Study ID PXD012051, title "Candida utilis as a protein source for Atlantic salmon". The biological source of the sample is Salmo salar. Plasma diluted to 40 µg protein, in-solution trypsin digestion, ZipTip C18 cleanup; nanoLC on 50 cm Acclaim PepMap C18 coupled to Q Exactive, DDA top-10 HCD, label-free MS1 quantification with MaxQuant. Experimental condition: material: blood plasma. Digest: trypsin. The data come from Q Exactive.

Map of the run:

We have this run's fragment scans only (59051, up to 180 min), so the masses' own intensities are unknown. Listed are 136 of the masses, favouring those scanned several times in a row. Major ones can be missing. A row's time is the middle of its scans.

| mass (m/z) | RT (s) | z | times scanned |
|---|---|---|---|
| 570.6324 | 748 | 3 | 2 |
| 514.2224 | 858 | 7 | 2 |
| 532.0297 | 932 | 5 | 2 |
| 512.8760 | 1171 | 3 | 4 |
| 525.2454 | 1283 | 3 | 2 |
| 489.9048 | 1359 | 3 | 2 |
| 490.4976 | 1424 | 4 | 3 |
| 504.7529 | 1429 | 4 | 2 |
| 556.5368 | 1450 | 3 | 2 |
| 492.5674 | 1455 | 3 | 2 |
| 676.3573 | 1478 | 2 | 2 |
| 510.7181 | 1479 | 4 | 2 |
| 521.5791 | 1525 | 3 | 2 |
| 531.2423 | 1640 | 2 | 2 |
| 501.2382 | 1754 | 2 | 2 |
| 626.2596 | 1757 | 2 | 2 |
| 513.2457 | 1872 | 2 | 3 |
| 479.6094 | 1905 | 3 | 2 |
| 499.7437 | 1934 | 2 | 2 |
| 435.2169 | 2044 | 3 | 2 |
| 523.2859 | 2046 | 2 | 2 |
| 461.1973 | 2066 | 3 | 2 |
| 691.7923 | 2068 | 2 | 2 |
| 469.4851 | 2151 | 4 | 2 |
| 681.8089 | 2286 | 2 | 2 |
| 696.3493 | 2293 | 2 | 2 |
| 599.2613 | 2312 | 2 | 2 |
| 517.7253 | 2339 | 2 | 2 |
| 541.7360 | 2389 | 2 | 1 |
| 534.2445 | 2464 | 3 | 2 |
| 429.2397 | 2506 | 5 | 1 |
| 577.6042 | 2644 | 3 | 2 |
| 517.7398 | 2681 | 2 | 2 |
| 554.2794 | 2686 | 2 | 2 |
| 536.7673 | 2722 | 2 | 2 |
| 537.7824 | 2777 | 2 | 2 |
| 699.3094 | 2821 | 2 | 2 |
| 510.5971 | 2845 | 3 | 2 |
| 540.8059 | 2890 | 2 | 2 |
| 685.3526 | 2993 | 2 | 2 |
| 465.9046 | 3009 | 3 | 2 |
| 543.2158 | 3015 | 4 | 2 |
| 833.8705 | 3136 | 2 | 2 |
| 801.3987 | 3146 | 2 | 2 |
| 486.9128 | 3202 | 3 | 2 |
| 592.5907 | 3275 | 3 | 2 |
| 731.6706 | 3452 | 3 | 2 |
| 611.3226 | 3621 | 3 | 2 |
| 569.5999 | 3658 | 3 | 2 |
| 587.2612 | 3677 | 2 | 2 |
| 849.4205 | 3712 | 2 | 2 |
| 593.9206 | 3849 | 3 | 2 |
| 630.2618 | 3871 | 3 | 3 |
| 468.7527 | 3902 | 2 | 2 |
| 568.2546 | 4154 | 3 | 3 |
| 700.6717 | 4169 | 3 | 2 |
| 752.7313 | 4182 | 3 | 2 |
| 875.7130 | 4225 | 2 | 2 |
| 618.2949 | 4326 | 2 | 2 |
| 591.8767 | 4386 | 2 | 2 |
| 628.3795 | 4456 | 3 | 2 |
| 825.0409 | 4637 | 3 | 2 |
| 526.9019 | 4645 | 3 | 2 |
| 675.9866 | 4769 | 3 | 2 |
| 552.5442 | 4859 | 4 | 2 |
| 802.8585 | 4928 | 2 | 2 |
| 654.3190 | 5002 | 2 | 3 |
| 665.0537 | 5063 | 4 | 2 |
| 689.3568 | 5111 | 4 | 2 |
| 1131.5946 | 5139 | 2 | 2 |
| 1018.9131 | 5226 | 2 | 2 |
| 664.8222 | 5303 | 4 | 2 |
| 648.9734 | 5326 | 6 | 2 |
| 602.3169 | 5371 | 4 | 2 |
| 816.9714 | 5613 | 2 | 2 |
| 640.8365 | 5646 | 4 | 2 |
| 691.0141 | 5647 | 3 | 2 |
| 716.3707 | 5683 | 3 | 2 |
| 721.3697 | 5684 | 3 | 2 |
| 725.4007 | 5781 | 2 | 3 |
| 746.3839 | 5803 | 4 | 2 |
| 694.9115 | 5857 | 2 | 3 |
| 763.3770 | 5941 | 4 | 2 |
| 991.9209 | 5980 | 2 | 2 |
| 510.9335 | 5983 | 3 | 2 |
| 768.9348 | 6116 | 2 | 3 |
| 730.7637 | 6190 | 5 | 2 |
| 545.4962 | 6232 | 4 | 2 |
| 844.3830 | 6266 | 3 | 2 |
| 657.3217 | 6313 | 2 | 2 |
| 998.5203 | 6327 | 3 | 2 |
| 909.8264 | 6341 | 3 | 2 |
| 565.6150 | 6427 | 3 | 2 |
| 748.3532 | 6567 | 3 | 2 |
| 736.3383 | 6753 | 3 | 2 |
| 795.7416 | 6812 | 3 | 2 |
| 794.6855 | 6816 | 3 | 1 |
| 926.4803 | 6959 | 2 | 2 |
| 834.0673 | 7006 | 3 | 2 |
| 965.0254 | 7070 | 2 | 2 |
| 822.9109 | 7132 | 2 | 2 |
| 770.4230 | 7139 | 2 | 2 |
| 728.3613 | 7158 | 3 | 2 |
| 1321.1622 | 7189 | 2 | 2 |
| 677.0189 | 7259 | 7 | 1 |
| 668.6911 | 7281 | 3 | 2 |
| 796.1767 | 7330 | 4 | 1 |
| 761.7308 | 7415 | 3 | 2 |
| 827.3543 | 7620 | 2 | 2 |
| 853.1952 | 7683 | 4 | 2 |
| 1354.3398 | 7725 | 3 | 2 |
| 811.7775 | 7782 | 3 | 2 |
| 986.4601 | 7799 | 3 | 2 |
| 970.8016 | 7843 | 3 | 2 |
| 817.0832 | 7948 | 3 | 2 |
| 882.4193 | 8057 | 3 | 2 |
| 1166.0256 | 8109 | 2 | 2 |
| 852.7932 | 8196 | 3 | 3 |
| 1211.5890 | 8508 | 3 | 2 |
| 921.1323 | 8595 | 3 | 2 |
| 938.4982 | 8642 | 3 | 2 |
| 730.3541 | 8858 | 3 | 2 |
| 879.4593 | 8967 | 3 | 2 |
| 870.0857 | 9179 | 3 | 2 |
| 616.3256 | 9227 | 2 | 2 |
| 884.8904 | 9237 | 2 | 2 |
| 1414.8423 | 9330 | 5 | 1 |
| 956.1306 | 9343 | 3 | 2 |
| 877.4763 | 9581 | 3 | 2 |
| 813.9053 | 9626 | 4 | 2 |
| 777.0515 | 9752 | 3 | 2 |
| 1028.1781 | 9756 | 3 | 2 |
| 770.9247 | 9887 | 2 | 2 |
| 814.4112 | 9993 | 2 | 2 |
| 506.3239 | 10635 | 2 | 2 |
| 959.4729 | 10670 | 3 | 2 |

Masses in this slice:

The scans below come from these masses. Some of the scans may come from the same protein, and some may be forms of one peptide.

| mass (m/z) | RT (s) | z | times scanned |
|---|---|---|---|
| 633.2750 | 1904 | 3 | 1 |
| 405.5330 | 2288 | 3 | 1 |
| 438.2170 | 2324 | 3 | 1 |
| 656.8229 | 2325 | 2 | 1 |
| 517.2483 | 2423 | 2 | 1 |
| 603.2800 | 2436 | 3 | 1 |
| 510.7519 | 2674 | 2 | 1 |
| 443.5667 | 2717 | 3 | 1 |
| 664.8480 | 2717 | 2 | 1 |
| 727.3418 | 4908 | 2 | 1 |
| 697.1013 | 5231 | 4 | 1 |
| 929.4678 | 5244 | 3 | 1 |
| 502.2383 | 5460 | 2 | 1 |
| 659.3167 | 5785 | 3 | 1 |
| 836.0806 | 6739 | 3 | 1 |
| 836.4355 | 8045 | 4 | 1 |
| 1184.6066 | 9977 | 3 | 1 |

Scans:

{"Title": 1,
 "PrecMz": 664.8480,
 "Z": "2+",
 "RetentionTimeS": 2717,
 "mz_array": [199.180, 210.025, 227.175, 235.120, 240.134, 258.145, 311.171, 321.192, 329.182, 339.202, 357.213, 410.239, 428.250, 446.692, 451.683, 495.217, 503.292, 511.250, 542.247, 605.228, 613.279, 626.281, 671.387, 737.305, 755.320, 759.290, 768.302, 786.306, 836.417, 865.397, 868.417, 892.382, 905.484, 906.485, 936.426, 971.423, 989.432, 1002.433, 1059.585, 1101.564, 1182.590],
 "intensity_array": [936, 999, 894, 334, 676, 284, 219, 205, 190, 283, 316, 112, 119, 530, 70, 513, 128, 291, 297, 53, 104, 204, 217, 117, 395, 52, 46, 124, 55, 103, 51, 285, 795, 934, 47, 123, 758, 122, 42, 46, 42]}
Top candidate: IIIPHEDGSYGK
Reliability: 0.99
Assigned peaks: 511.250 -> y(5); 626.281 -> y(6); 755.320 -> y(7); 892.382 -> y(8); 446.692 -> y(8)²⁺; 989.432 -> y(9); 495.217 -> y(9)²⁺; 227.175 -> b(2); 1182.590 -> b(11); 737.305 -> y(7)-H2O; 971.423 -> y(9)-H2O; 199.180 -> a(2); 235.120 -> PH internal

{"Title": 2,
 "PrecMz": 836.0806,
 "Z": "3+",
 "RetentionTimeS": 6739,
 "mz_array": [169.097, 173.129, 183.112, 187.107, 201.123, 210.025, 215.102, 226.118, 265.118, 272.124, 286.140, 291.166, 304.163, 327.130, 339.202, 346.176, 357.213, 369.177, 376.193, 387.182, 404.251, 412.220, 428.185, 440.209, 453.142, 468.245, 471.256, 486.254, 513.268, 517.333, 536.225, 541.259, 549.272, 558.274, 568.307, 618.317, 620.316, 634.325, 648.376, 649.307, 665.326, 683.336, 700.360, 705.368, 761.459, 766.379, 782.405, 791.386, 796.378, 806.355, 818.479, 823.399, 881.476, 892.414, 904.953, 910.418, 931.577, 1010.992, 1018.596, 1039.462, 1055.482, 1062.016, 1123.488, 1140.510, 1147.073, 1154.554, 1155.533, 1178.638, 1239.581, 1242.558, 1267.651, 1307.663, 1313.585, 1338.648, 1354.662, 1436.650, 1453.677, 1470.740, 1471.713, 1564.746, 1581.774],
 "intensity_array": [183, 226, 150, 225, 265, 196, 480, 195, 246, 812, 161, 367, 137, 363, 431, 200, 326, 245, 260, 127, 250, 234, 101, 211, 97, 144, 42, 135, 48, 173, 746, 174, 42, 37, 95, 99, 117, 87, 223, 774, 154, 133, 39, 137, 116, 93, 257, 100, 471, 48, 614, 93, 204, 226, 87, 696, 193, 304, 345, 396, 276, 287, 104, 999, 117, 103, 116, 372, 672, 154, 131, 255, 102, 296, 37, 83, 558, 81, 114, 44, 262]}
Top candidate: VDGITPDNLKDVVTENFLC[Carbamidomethyl]SGGR
Reliability: 0.99
Assigned peaks: 376.193 -> y(4); 536.225 -> y(5); 649.307 -> y(6); 796.378 -> y(7); 910.418 -> y(8); 1039.462 -> y(9); 1140.510 -> y(10); 1239.581 -> y(11); 1338.648 -> y(12); 1453.677 -> y(13); 1581.774 -> y(14); 791.386 -> y(14)²⁺; 904.953 -> y(16)²⁺; 1010.992 -> y(18)²⁺; 215.102 -> b(2); 272.124 -> b(3); 486.254 -> b(5); 1267.651 -> b(12); 634.325 -> b(12)²⁺; 892.414 -> y(8)-H2O; 1123.488 -> y(10)-NH3; 1436.650 -> y(13)-NH3; 1564.746 -> y(14)-NH3; 468.245 -> b(5)-H2O; 187.107 -> a(2); 173.129 -> VT-CO internal; 183.112 -> VT-H2O internal; 201.123 -> VT internal; 286.140 -> DGI internal; 327.130 -> PDN internal; 357.213 -> LKD internal; 471.256 -> DNLK internal; 568.307 -> PDNLK internal; 683.336 -> PDNLKD internal

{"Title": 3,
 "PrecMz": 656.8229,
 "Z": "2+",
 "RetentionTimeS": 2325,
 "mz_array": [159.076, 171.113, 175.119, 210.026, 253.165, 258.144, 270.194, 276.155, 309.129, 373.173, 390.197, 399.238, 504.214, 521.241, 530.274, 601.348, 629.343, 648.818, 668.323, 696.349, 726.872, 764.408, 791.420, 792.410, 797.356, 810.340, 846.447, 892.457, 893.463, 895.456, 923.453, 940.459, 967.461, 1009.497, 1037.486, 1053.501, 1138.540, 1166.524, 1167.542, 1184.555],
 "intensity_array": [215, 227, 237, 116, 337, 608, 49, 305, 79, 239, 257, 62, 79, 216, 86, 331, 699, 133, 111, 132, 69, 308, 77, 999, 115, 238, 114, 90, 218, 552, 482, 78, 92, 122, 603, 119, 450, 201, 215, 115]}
Top candidate: IREMVYMNEK
Reliability: 0.99
Assigned peaks: 276.155 -> y(2); 390.197 -> y(3); 521.241 -> y(4); 270.194 -> b(2); 399.238 -> b(3); 530.274 -> b(4); 629.343 -> b(5); 792.410 -> b(6); 923.453 -> b(7); 1037.486 -> b(8); 1166.524 -> b(9); 258.144 -> y(2)-H2O; 373.173 -> y(3)-NH3; 504.214 -> y(4)-NH3; 253.165 -> b(2)-NH3; 601.348 -> a(5); 764.408 -> a(6); 895.456 -> a(7); 1009.497 -> a(8); 1138.540 -> a(9)

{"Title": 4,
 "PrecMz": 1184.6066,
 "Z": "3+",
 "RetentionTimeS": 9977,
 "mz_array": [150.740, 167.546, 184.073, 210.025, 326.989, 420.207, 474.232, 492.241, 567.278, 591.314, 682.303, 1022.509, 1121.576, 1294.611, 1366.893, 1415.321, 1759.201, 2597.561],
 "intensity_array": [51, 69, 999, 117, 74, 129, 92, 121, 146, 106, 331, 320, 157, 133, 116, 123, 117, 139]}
Top candidate: VSSFAVSPNYEILFFASDILEVVNIIDFSGEK via the M+2 peak
Reliability: 0.85
Assigned peaks: 420.207 -> y(4); 567.278 -> y(5); 682.303 -> y(6); 1022.509 -> y(9); 1121.576 -> y(10); 492.241 -> b(5); 591.314 -> b(6); 1294.611 -> b(12); 474.232 -> b(5)-H2O

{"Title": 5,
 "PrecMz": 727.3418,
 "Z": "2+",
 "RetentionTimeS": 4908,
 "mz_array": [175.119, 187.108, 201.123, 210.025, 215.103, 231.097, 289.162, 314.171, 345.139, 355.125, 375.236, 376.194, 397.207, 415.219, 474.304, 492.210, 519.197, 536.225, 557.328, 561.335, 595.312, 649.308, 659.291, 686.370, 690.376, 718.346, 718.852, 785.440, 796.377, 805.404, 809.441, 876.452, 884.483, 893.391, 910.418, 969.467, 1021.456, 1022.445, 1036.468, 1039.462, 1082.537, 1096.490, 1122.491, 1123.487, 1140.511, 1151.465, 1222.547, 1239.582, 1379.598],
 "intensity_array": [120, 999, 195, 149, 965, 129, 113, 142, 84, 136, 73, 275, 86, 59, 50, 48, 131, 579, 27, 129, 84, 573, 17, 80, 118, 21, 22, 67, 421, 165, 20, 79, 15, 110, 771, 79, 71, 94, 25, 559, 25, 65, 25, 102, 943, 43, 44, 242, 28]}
Compared with scan 2, the neutral mass is about 1052.55 Da lighter. Recurring here: scan 2's y(4), y(5), y(6), y(7), y(8), y(9), y(10) and y(11). Moved by the same mass: scan 2's b(12) to 215.103 (b(2) here).
Top candidate: DVVTENFLC[Carbamidomethyl]SGGR
Reliability: 0.99
Assigned peaks: 175.119 -> y(1); 289.162 -> y(3); 376.194 -> y(4); 536.225 -> y(5); 649.308 -> y(6); 796.377 -> y(7); 910.418 -> y(8); 1039.462 -> y(9); 1140.511 -> y(10); 1239.582 -> y(11); 215.103 -> b(2); 314.171 -> b(3); 415.219 -> b(4); 1222.547 -> b(11); 519.197 -> y(5)-NH3; 893.391 -> y(8)-NH3; 1021.456 -> y(9)-H2O; 1022.445 -> y(9)-NH3; 1122.491 -> y(10)-H2O; 1123.487 -> y(10)-NH3; 397.207 -> b(4)-H2O; 187.108 -> a(2); 201.123 -> VT internal; 231.097 -> TE internal; 345.139 -> TEN internal; 492.210 -> TENF internal

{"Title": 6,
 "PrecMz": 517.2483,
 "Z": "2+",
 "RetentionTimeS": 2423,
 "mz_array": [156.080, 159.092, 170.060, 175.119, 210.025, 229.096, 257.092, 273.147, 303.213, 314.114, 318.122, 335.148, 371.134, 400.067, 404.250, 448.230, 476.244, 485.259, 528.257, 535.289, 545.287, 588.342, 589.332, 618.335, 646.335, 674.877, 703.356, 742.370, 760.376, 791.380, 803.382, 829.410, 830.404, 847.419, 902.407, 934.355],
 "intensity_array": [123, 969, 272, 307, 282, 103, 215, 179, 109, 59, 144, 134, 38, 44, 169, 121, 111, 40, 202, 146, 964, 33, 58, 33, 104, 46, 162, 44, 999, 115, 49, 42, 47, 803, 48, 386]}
Top candidate: WSGGTPIC[Carbamidomethyl]R
Reliability: 0.99
Assigned peaks: 175.119 -> y(1); 335.148 -> y(2); 448.230 -> y(3); 545.287 -> y(4); 273.147 -> y(4)²⁺; 646.335 -> y(5); 703.356 -> y(6); 760.376 -> y(7); 318.122 -> y(2)-NH3; 528.257 -> y(4)-NH3; 742.370 -> y(7)-H2O; 159.092 -> imm. W

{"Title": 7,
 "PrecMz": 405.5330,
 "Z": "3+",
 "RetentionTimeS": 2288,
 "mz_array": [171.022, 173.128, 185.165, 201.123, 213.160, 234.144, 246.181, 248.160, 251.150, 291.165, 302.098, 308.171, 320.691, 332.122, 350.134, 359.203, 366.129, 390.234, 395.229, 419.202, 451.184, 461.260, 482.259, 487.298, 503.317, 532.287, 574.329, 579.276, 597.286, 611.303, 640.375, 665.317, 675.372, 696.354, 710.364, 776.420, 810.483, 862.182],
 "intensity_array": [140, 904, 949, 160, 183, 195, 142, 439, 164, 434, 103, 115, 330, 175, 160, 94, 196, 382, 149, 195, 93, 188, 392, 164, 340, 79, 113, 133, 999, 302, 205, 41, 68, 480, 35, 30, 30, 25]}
Top candidate: C[Carbamidomethyl]DEGLHLVGSK
Reliability: 0.99
Assigned peaks: 234.144 -> y(2); 291.165 -> y(3); 390.234 -> y(4); 503.317 -> y(5); 640.375 -> y(6); 320.691 -> y(6)²⁺; 810.483 -> y(8); 461.260 -> y(9)-H2O²⁺; 302.098 -> DEG internal; 308.171 -> GLH internal

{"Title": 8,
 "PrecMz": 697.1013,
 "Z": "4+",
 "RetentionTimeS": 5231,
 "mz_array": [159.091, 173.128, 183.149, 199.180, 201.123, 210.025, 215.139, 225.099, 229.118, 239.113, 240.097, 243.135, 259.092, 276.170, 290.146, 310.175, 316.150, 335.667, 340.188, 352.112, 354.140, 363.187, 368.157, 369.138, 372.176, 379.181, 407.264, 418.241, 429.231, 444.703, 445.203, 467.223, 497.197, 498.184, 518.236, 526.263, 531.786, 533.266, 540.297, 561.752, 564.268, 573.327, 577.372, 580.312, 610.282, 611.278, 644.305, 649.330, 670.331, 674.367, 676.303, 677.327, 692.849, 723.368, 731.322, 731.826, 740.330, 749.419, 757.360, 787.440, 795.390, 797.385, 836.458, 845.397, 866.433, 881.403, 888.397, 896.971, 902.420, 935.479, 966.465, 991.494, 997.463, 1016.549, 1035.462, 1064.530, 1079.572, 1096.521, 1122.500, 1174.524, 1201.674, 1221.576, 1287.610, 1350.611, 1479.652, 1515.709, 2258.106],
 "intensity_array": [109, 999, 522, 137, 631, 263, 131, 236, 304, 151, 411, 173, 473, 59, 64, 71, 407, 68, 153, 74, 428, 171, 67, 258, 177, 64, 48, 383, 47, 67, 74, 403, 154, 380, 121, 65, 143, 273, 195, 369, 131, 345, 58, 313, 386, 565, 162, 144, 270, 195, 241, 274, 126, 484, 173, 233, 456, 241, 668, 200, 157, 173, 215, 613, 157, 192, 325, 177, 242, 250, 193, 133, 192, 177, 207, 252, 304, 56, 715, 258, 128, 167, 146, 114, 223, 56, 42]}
Top candidate: QQEELLLKNPIEEVSFMSHDKDR
Reliability: 0.99
Assigned peaks: 290.146 -> y(2); 418.241 -> y(3); 533.266 -> y(4); 670.331 -> y(5); 335.667 -> y(5)²⁺; 757.360 -> y(6); 379.181 -> y(6)²⁺; 888.397 -> y(7); 444.703 -> y(7)²⁺; 1035.462 -> y(8); 518.236 -> y(8)²⁺; 1122.500 -> y(9); 561.752 -> y(9)²⁺; 1221.576 -> y(10); 1350.611 -> y(11); 1479.652 -> y(12); 740.330 -> y(12)²⁺; 845.397 -> y(14)²⁺; 902.420 -> y(15)²⁺; 966.465 -> y(16)²⁺; 731.322 -> y(12)-H2O²⁺; 239.113 -> b(2)-H2O; 240.097 -> b(2)-NH3; 368.157 -> b(3)-H2O; 369.138 -> b(3)-NH3; 497.197 -> b(4)-H2O; 498.184 -> b(4)-NH3; 610.282 -> b(5)-H2O; 723.368 -> b(6)-H2O; 836.458 -> b(7)-H2O; 540.297 -> b(9)-NH3²⁺; 692.849 -> precursor-NH3⁴⁺; 201.123 -> EV-CO internal; 215.139 -> EL-CO internal; 225.099 -> SH internal; 229.118 -> EV internal; 243.135 -> EL internal; 259.092 -> EE internal; 316.150 -> EVS internal; 340.188 -> PIE internal; 372.176 -> EEL internal; 445.203 -> y(7)²⁺ iso1; 731.826 -> y(12)-H2O²⁺ iso1

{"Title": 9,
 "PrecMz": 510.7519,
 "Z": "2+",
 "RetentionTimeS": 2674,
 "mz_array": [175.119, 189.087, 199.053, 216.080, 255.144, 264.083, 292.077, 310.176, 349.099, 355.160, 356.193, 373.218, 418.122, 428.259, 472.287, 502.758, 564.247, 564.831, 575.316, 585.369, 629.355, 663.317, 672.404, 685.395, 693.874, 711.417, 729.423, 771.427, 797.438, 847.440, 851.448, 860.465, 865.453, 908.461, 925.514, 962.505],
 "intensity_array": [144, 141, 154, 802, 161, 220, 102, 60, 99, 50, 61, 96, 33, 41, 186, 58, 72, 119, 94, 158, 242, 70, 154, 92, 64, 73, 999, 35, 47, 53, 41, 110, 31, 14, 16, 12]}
Top candidate: C[Carbamidomethyl]MGSLVTPR
Reliability: 0.99
Assigned peaks: 175.119 -> y(1); 373.218 -> y(3); 472.287 -> y(4); 585.369 -> y(5); 672.404 -> y(6); 729.423 -> y(7); 860.465 -> y(8); 292.077 -> b(2); 349.099 -> b(3); 255.144 -> y(2)-NH3; 356.193 -> y(3)-NH3; 711.417 -> y(7)-H2O; 418.122 -> b(4)-H2O; 264.083 -> a(2)

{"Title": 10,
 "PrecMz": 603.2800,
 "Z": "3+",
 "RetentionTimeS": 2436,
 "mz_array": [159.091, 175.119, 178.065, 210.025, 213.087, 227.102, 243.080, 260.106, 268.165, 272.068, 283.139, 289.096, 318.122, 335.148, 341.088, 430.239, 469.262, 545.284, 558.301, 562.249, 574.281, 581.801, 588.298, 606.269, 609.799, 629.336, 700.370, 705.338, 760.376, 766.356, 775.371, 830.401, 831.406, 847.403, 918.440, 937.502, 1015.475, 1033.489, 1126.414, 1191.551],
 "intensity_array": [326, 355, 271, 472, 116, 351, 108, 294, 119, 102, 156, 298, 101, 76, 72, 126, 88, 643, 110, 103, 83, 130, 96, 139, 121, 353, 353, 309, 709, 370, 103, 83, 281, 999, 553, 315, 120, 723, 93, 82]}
Relative to scan 6, this peptide measures about 774.34 Da heavier. Shared peaks include that scan's y(1), y(2), y(4) and y(7).
Top candidate: VC[Carbamidomethyl]QSN[Deamidated]GKWSGGTPIC[Carbamidomethyl]R
Reliability: 0.85
Assigned peaks: 175.119 -> y(1); 335.148 -> y(2); 545.284 -> y(4); 760.376 -> y(7); 847.403 -> y(8); 1033.489 -> y(9); 609.799 -> y(11)²⁺; 260.106 -> b(2); 318.122 -> y(2)-NH3; 1015.475 -> y(9)-H2O; 766.356 -> y(14)-NH3²⁺; 289.096 -> C[Carbamidomethyl]Q internal; 159.091 -> imm. W

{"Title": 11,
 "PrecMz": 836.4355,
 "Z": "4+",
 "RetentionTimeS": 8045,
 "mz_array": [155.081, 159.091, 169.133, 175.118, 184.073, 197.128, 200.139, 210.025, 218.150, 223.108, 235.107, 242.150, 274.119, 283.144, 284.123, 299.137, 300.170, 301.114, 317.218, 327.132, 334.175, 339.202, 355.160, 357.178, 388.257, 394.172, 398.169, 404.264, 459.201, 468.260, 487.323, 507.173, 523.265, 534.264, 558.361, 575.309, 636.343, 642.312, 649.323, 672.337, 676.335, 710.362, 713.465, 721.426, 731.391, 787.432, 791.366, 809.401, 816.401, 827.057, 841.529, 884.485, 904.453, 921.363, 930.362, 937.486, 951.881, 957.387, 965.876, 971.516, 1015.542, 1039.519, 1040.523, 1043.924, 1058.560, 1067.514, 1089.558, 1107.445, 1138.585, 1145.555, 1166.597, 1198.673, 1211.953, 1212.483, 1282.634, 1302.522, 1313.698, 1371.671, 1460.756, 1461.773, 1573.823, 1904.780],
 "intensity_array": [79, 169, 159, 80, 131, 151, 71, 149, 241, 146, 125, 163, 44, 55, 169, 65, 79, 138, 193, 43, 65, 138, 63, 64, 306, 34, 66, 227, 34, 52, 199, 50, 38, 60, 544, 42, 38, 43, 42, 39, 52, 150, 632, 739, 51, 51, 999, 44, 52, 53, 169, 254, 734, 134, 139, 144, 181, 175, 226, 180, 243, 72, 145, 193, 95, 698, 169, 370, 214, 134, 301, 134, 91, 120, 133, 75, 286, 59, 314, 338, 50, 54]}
Top candidate: RDQYLDIYVFGVGNEIFDEDIQPLVTKR
Reliability: 0.90
Assigned peaks: 175.118 -> y(1); 404.264 -> y(3); 713.465 -> y(6); 841.529 -> y(7); 1198.673 -> y(10); 1313.698 -> y(11); 1460.756 -> y(12); 787.432 -> y(13)²⁺; 937.486 -> y(16)²⁺; 1015.542 -> y(18)²⁺; 1138.585 -> y(20)²⁺; 676.335 -> b(5); 791.366 -> b(6); 904.453 -> b(7); 1067.514 -> b(8); 534.264 -> b(8)²⁺; 1166.597 -> b(9); 1039.519 -> a(8); 301.114 -> GNE internal; 339.202 -> IQP internal; 357.178 -> NEI internal; 507.173 -> FDED internal

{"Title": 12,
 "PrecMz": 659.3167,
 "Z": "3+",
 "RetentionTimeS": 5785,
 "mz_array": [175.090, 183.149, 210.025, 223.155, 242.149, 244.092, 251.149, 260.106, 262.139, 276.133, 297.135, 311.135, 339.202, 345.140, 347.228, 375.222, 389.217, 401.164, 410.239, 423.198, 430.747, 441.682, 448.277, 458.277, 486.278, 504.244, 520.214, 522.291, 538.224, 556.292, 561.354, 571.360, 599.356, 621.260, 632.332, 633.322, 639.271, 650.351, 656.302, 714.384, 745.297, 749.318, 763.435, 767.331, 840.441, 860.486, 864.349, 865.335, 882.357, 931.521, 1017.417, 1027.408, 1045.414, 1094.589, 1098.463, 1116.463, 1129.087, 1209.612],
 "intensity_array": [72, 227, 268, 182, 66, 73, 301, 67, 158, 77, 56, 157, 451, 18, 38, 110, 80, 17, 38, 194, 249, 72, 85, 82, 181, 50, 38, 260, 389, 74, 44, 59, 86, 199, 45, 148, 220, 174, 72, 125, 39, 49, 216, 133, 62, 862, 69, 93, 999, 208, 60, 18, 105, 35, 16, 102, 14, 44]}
Top candidate: HLGDDTQDYAPLQFLDK
Reliability: 0.99
Assigned peaks: 262.139 -> y(2); 375.222 -> y(3); 522.291 -> y(4); 650.351 -> y(5); 763.435 -> y(6); 860.486 -> y(7); 430.747 -> y(7)²⁺; 931.521 -> y(8); 1094.589 -> y(9); 1209.612 -> y(10); 251.149 -> b(2); 423.198 -> b(4); 538.224 -> b(5); 639.271 -> b(6); 767.331 -> b(7); 882.357 -> b(8); 441.682 -> b(8)²⁺; 1045.414 -> b(9); 1116.463 -> b(10); 633.322 -> y(5)-NH3; 520.214 -> b(5)-H2O; 621.260 -> b(6)-H2O; 311.135 -> b(6)-H2O²⁺; 749.318 -> b(7)-H2O; 864.349 -> b(8)-H2O; 865.335 -> b(8)-NH3; 1027.408 -> b(9)-H2O; 223.155 -> a(2); 242.149 -> LQ internal; 244.092 -> QD internal; 276.133 -> QF internal; 339.202 -> PLQ internal; 345.140 -> DTQ internal; 389.217 -> LQF internal; 401.164 -> LGDD internal; 410.239 -> APLQ internal; 504.244 -> QFLD internal; 599.356 -> PLQFL internal; 714.384 -> PLQFLD internal

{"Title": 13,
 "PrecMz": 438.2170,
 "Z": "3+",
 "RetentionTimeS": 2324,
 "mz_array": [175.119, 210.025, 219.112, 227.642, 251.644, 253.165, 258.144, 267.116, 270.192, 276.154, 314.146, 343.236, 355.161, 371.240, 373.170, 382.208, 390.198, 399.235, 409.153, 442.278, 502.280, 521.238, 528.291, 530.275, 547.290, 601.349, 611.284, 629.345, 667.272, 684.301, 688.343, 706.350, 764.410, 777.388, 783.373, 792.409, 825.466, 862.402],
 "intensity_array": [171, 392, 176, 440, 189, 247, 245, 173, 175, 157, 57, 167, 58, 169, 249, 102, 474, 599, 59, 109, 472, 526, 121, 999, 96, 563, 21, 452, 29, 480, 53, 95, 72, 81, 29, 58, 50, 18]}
Same neutral mass as scan 3, at another charge and at about the same time. Shared peaks include that scan's b(2), b(3), b(4), b(5), b(6), y(2), y(3) and y(4).
Top candidate: IREMVYMNEK
Reliability: 0.99
Assigned peaks: 276.154 -> y(2); 390.198 -> y(3); 521.238 -> y(4); 684.301 -> y(5); 783.373 -> y(6); 270.192 -> b(2); 399.235 -> b(3); 530.275 -> b(4); 629.345 -> b(5); 792.409 -> b(6); 258.144 -> y(2)-H2O; 373.170 -> y(3)-NH3; 667.272 -> y(5)-NH3; 253.165 -> b(2)-NH3; 382.208 -> b(3)-NH3; 371.240 -> a(3); 502.280 -> a(4); 601.349 -> a(5); 764.410 -> a(6); 409.153 -> YMN internal

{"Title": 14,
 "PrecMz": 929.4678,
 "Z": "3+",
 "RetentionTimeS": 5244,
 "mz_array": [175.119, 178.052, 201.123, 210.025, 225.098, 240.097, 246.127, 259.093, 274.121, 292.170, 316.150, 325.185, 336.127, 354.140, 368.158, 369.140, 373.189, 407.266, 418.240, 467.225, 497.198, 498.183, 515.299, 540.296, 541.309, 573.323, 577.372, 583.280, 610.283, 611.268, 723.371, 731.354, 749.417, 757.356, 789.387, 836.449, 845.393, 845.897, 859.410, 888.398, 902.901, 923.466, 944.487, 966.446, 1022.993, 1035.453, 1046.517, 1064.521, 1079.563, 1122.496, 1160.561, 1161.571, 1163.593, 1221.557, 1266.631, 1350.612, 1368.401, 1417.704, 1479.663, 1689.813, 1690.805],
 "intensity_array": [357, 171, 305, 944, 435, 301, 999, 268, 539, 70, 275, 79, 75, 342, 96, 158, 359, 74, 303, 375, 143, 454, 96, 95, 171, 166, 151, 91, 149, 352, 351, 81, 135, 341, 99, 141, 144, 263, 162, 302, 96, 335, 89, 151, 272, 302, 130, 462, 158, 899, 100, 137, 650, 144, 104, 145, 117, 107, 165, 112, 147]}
Top candidate: QQEELLLKNPIEEVSFMSHDKDR via the M+1 peak
Reliability: 0.98
Assigned peaks: 175.119 -> y(1); 418.240 -> y(3); 757.356 -> y(6); 888.398 -> y(7); 1035.453 -> y(8); 1122.496 -> y(9); 1221.557 -> y(10); 1350.612 -> y(11); 1479.663 -> y(12); 1689.813 -> y(14); 845.393 -> y(14)²⁺; 1022.993 -> y(17)²⁺; 1079.563 -> y(18)²⁺; 240.097 -> b(2)-NH3; 368.158 -> b(3)-H2O; 369.140 -> b(3)-NH3; 497.198 -> b(4)-H2O; 498.183 -> b(4)-NH3; 610.283 -> b(5)-H2O; 611.268 -> b(5)-NH3; 723.371 -> b(6)-H2O; 836.449 -> b(7)-H2O; 540.296 -> b(9)-NH3²⁺; 923.466 -> precursor-NH3³⁺; 225.098 -> SH internal; 259.093 -> EE internal; 316.150 -> EVS internal; 325.185 -> NPI internal; 845.897 -> y(14)²⁺ iso1; 1690.805 -> y(14) iso1

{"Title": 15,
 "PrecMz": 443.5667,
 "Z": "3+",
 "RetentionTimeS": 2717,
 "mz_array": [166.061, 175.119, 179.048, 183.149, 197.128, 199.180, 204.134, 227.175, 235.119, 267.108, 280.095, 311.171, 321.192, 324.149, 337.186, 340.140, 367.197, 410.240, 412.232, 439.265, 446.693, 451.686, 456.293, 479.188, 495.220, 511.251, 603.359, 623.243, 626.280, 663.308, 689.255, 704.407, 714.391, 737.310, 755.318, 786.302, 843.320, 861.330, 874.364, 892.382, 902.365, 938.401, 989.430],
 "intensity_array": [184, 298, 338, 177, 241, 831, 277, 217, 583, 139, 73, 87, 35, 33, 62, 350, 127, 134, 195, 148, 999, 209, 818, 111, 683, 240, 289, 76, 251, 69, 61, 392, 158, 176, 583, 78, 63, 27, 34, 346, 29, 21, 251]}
The same neutral mass as scan 1, in a different charge state and at about the same time. Recurring here: that scan's b(2), y(5), y(6), y(7), y(8), y(8)²⁺, y(9) and y(9)²⁺.
Top candidate: IIIPHEDGSYGK
Reliability: 0.99
Assigned peaks: 204.134 -> y(2); 367.197 -> y(3); 511.251 -> y(5); 626.280 -> y(6); 755.318 -> y(7); 892.382 -> y(8); 446.693 -> y(8)²⁺; 989.430 -> y(9); 495.220 -> y(9)²⁺; 227.175 -> b(2); 737.310 -> y(7)-H2O; 874.364 -> y(8)-H2O; 199.180 -> a(2); 235.119 -> PH internal; 267.108 -> HE internal; 479.188 -> PHED internal; 623.243 -> PHEDGS internal

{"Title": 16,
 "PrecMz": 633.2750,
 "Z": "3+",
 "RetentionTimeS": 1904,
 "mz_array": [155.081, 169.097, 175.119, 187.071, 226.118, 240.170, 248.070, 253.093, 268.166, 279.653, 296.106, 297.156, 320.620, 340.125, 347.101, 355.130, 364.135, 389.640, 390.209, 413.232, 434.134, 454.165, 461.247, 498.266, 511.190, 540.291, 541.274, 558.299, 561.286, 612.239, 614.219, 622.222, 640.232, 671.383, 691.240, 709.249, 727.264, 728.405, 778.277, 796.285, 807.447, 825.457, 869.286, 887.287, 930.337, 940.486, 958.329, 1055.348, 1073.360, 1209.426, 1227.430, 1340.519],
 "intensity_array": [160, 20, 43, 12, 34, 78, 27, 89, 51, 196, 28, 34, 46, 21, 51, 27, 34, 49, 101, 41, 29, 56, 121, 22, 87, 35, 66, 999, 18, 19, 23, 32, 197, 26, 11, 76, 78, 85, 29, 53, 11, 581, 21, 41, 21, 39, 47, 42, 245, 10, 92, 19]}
Top candidate: HDSGGGESC[Carbamidomethyl]ADPGIPAGASR
Reliability: 0.99
Assigned peaks: 175.119 -> y(1); 390.209 -> y(4); 461.247 -> y(5); 558.299 -> y(6); 279.653 -> y(6)²⁺; 671.383 -> y(7); 728.405 -> y(8); 825.457 -> y(9); 413.232 -> y(9)²⁺; 940.486 -> y(10); 253.093 -> b(2); 340.125 -> b(3); 454.165 -> b(5); 511.190 -> b(6); 640.232 -> b(7); 320.620 -> b(7)²⁺; 727.264 -> b(8); 364.135 -> b(8)²⁺; 887.287 -> b(9); 958.329 -> b(10); 1073.360 -> b(11); 1227.430 -> b(13); 614.219 -> b(13)²⁺; 1340.519 -> b(14); 540.291 -> y(6)-H2O; 541.274 -> y(6)-NH3; 807.447 -> y(9)-H2O; 622.222 -> b(7)-H2O; 709.249 -> b(8)-H2O; 355.130 -> b(8)-H2O²⁺; 869.286 -> b(9)-H2O; 1055.348 -> b(11)-H2O; 1209.426 -> b(13)-H2O; 612.239 -> a(7); 930.337 -> a(10); 155.081 -> PG internal; 169.097 -> PA internal; 187.071 -> GE internal; 226.118 -> PAG internal; 248.070 -> SC[Carbamidomethyl] internal; 268.166 -> PGI internal; 297.156 -> PAGA internal; 347.101 -> C[Carbamidomethyl]AD internal; 434.134 -> GESC[Carbamidomethyl] internal

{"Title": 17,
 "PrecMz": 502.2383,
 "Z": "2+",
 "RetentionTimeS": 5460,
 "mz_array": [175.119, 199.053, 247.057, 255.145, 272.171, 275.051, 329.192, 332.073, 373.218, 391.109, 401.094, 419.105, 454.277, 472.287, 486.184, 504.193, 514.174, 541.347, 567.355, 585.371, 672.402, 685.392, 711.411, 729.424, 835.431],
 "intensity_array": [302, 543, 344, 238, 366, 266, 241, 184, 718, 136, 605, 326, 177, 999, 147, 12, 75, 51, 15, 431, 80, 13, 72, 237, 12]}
Against scan 9, this peptide measures about 17.03 Da lighter. The peaks in common include that scan's y(1), y(3), y(4), y(5), y(6) and y(7). Shifted by that mass: scan 9's b(2) to 275.051, b(3) to 332.073.
Top candidate: C[Pyro-carbamidomethyl]MGSLVTPR
Reliability: 0.75
Assigned peaks: 175.119 -> y(1); 272.171 -> y(2); 373.218 -> y(3); 472.287 -> y(4); 585.371 -> y(5); 672.402 -> y(6); 729.424 -> y(7); 275.051 -> b(2); 332.073 -> b(3); 419.105 -> b(4); 255.145 -> y(2)-NH3; 454.277 -> y(4)-H2O; 567.355 -> y(5)-H2O; 711.411 -> y(7)-H2O; 401.094 -> b(4)-H2O; 514.174 -> b(5)-H2O; 247.057 -> a(2); 391.109 -> a(4)

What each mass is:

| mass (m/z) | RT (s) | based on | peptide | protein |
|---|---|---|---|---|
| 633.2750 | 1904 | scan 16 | HDSGGGESC[Carbamidomethyl]ADPGIPAGASR | C3/C5 convertase (A0A1S3RH23) |
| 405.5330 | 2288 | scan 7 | C[Carbamidomethyl]DEGLHLVGSK | C3/C5 convertase (A0A1S3RH23) |
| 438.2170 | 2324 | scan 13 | IREMVYMNEK | C3/C5 convertase (A0A1S3RH23) |
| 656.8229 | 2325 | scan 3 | IREMVYMNEK | C3/C5 convertase (A0A1S3RH23) |
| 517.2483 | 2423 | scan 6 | WSGGTPIC[Carbamidomethyl]R | C3/C5 convertase (A0A1S3RH23) |
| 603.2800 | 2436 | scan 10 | VC[Carbamidomethyl]QSN[Deamidated]GKWSGGTPIC[Carbamidomethyl]R | C3/C5 convertase (A0A1S3RH23) |
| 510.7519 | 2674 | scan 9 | C[Carbamidomethyl]MGSLVTPR | C3/C5 convertase (A0A1S3RH23) |
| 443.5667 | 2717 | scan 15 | IIIPHEDGSYGK | C3/C5 convertase (A0A1S3RH23) |
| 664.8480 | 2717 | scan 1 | IIIPHEDGSYGK | C3/C5 convertase (A0A1S3RH23) |
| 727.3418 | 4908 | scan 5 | DVVTENFLC[Carbamidomethyl]SGGR | C3/C5 convertase (A0A1S3RH23) |
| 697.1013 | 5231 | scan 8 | QQEELLLKNPIEEVSFMSHDKDR | C3/C5 convertase (A0A1S3RH23) |
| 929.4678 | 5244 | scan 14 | QQEELLLKNPIEEVSFMSHDKDR via the M+1 peak | C3/C5 convertase (A0A1S3RH23) |
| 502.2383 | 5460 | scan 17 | C[Pyro-carbamidomethyl]MGSLVTPR (uncertain) | C3/C5 convertase (A0A1S3RH23), if the peptide is right |
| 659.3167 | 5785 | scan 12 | HLGDDTQDYAPLQFLDK | C3/C5 convertase (A0A1S3RH23) |
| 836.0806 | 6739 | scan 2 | VDGITPDNLKDVVTENFLC[Carbamidomethyl]SGGR | C3/C5 convertase (A0A1S3RH23) |
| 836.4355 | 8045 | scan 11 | RDQYLDIYVFGVGNEIFDEDIQPLVTKR | C3/C5 convertase (A0A1S3RH23) |
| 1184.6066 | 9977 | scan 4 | VSSFAVSPNYEILFFASDILEVVNIIDFSGEK via the M+2 peak | C3/C5 convertase (A0A1S3RH23) |

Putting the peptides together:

- Scans 1, 2, 3, 4, 5, 6, 7, 8, 9, 10, 11, 12, 13, 14, 15 and 16: 13 peptides of C3/C5 convertase (LOC106602980, A0A1S3RH23). These scans cover residues 136-171, 186-196, 292-323, 399-408, 411-438, 494-514, 612-634, 662-684 and 756-772 of its 772 residues. Scan 17 may belong here too.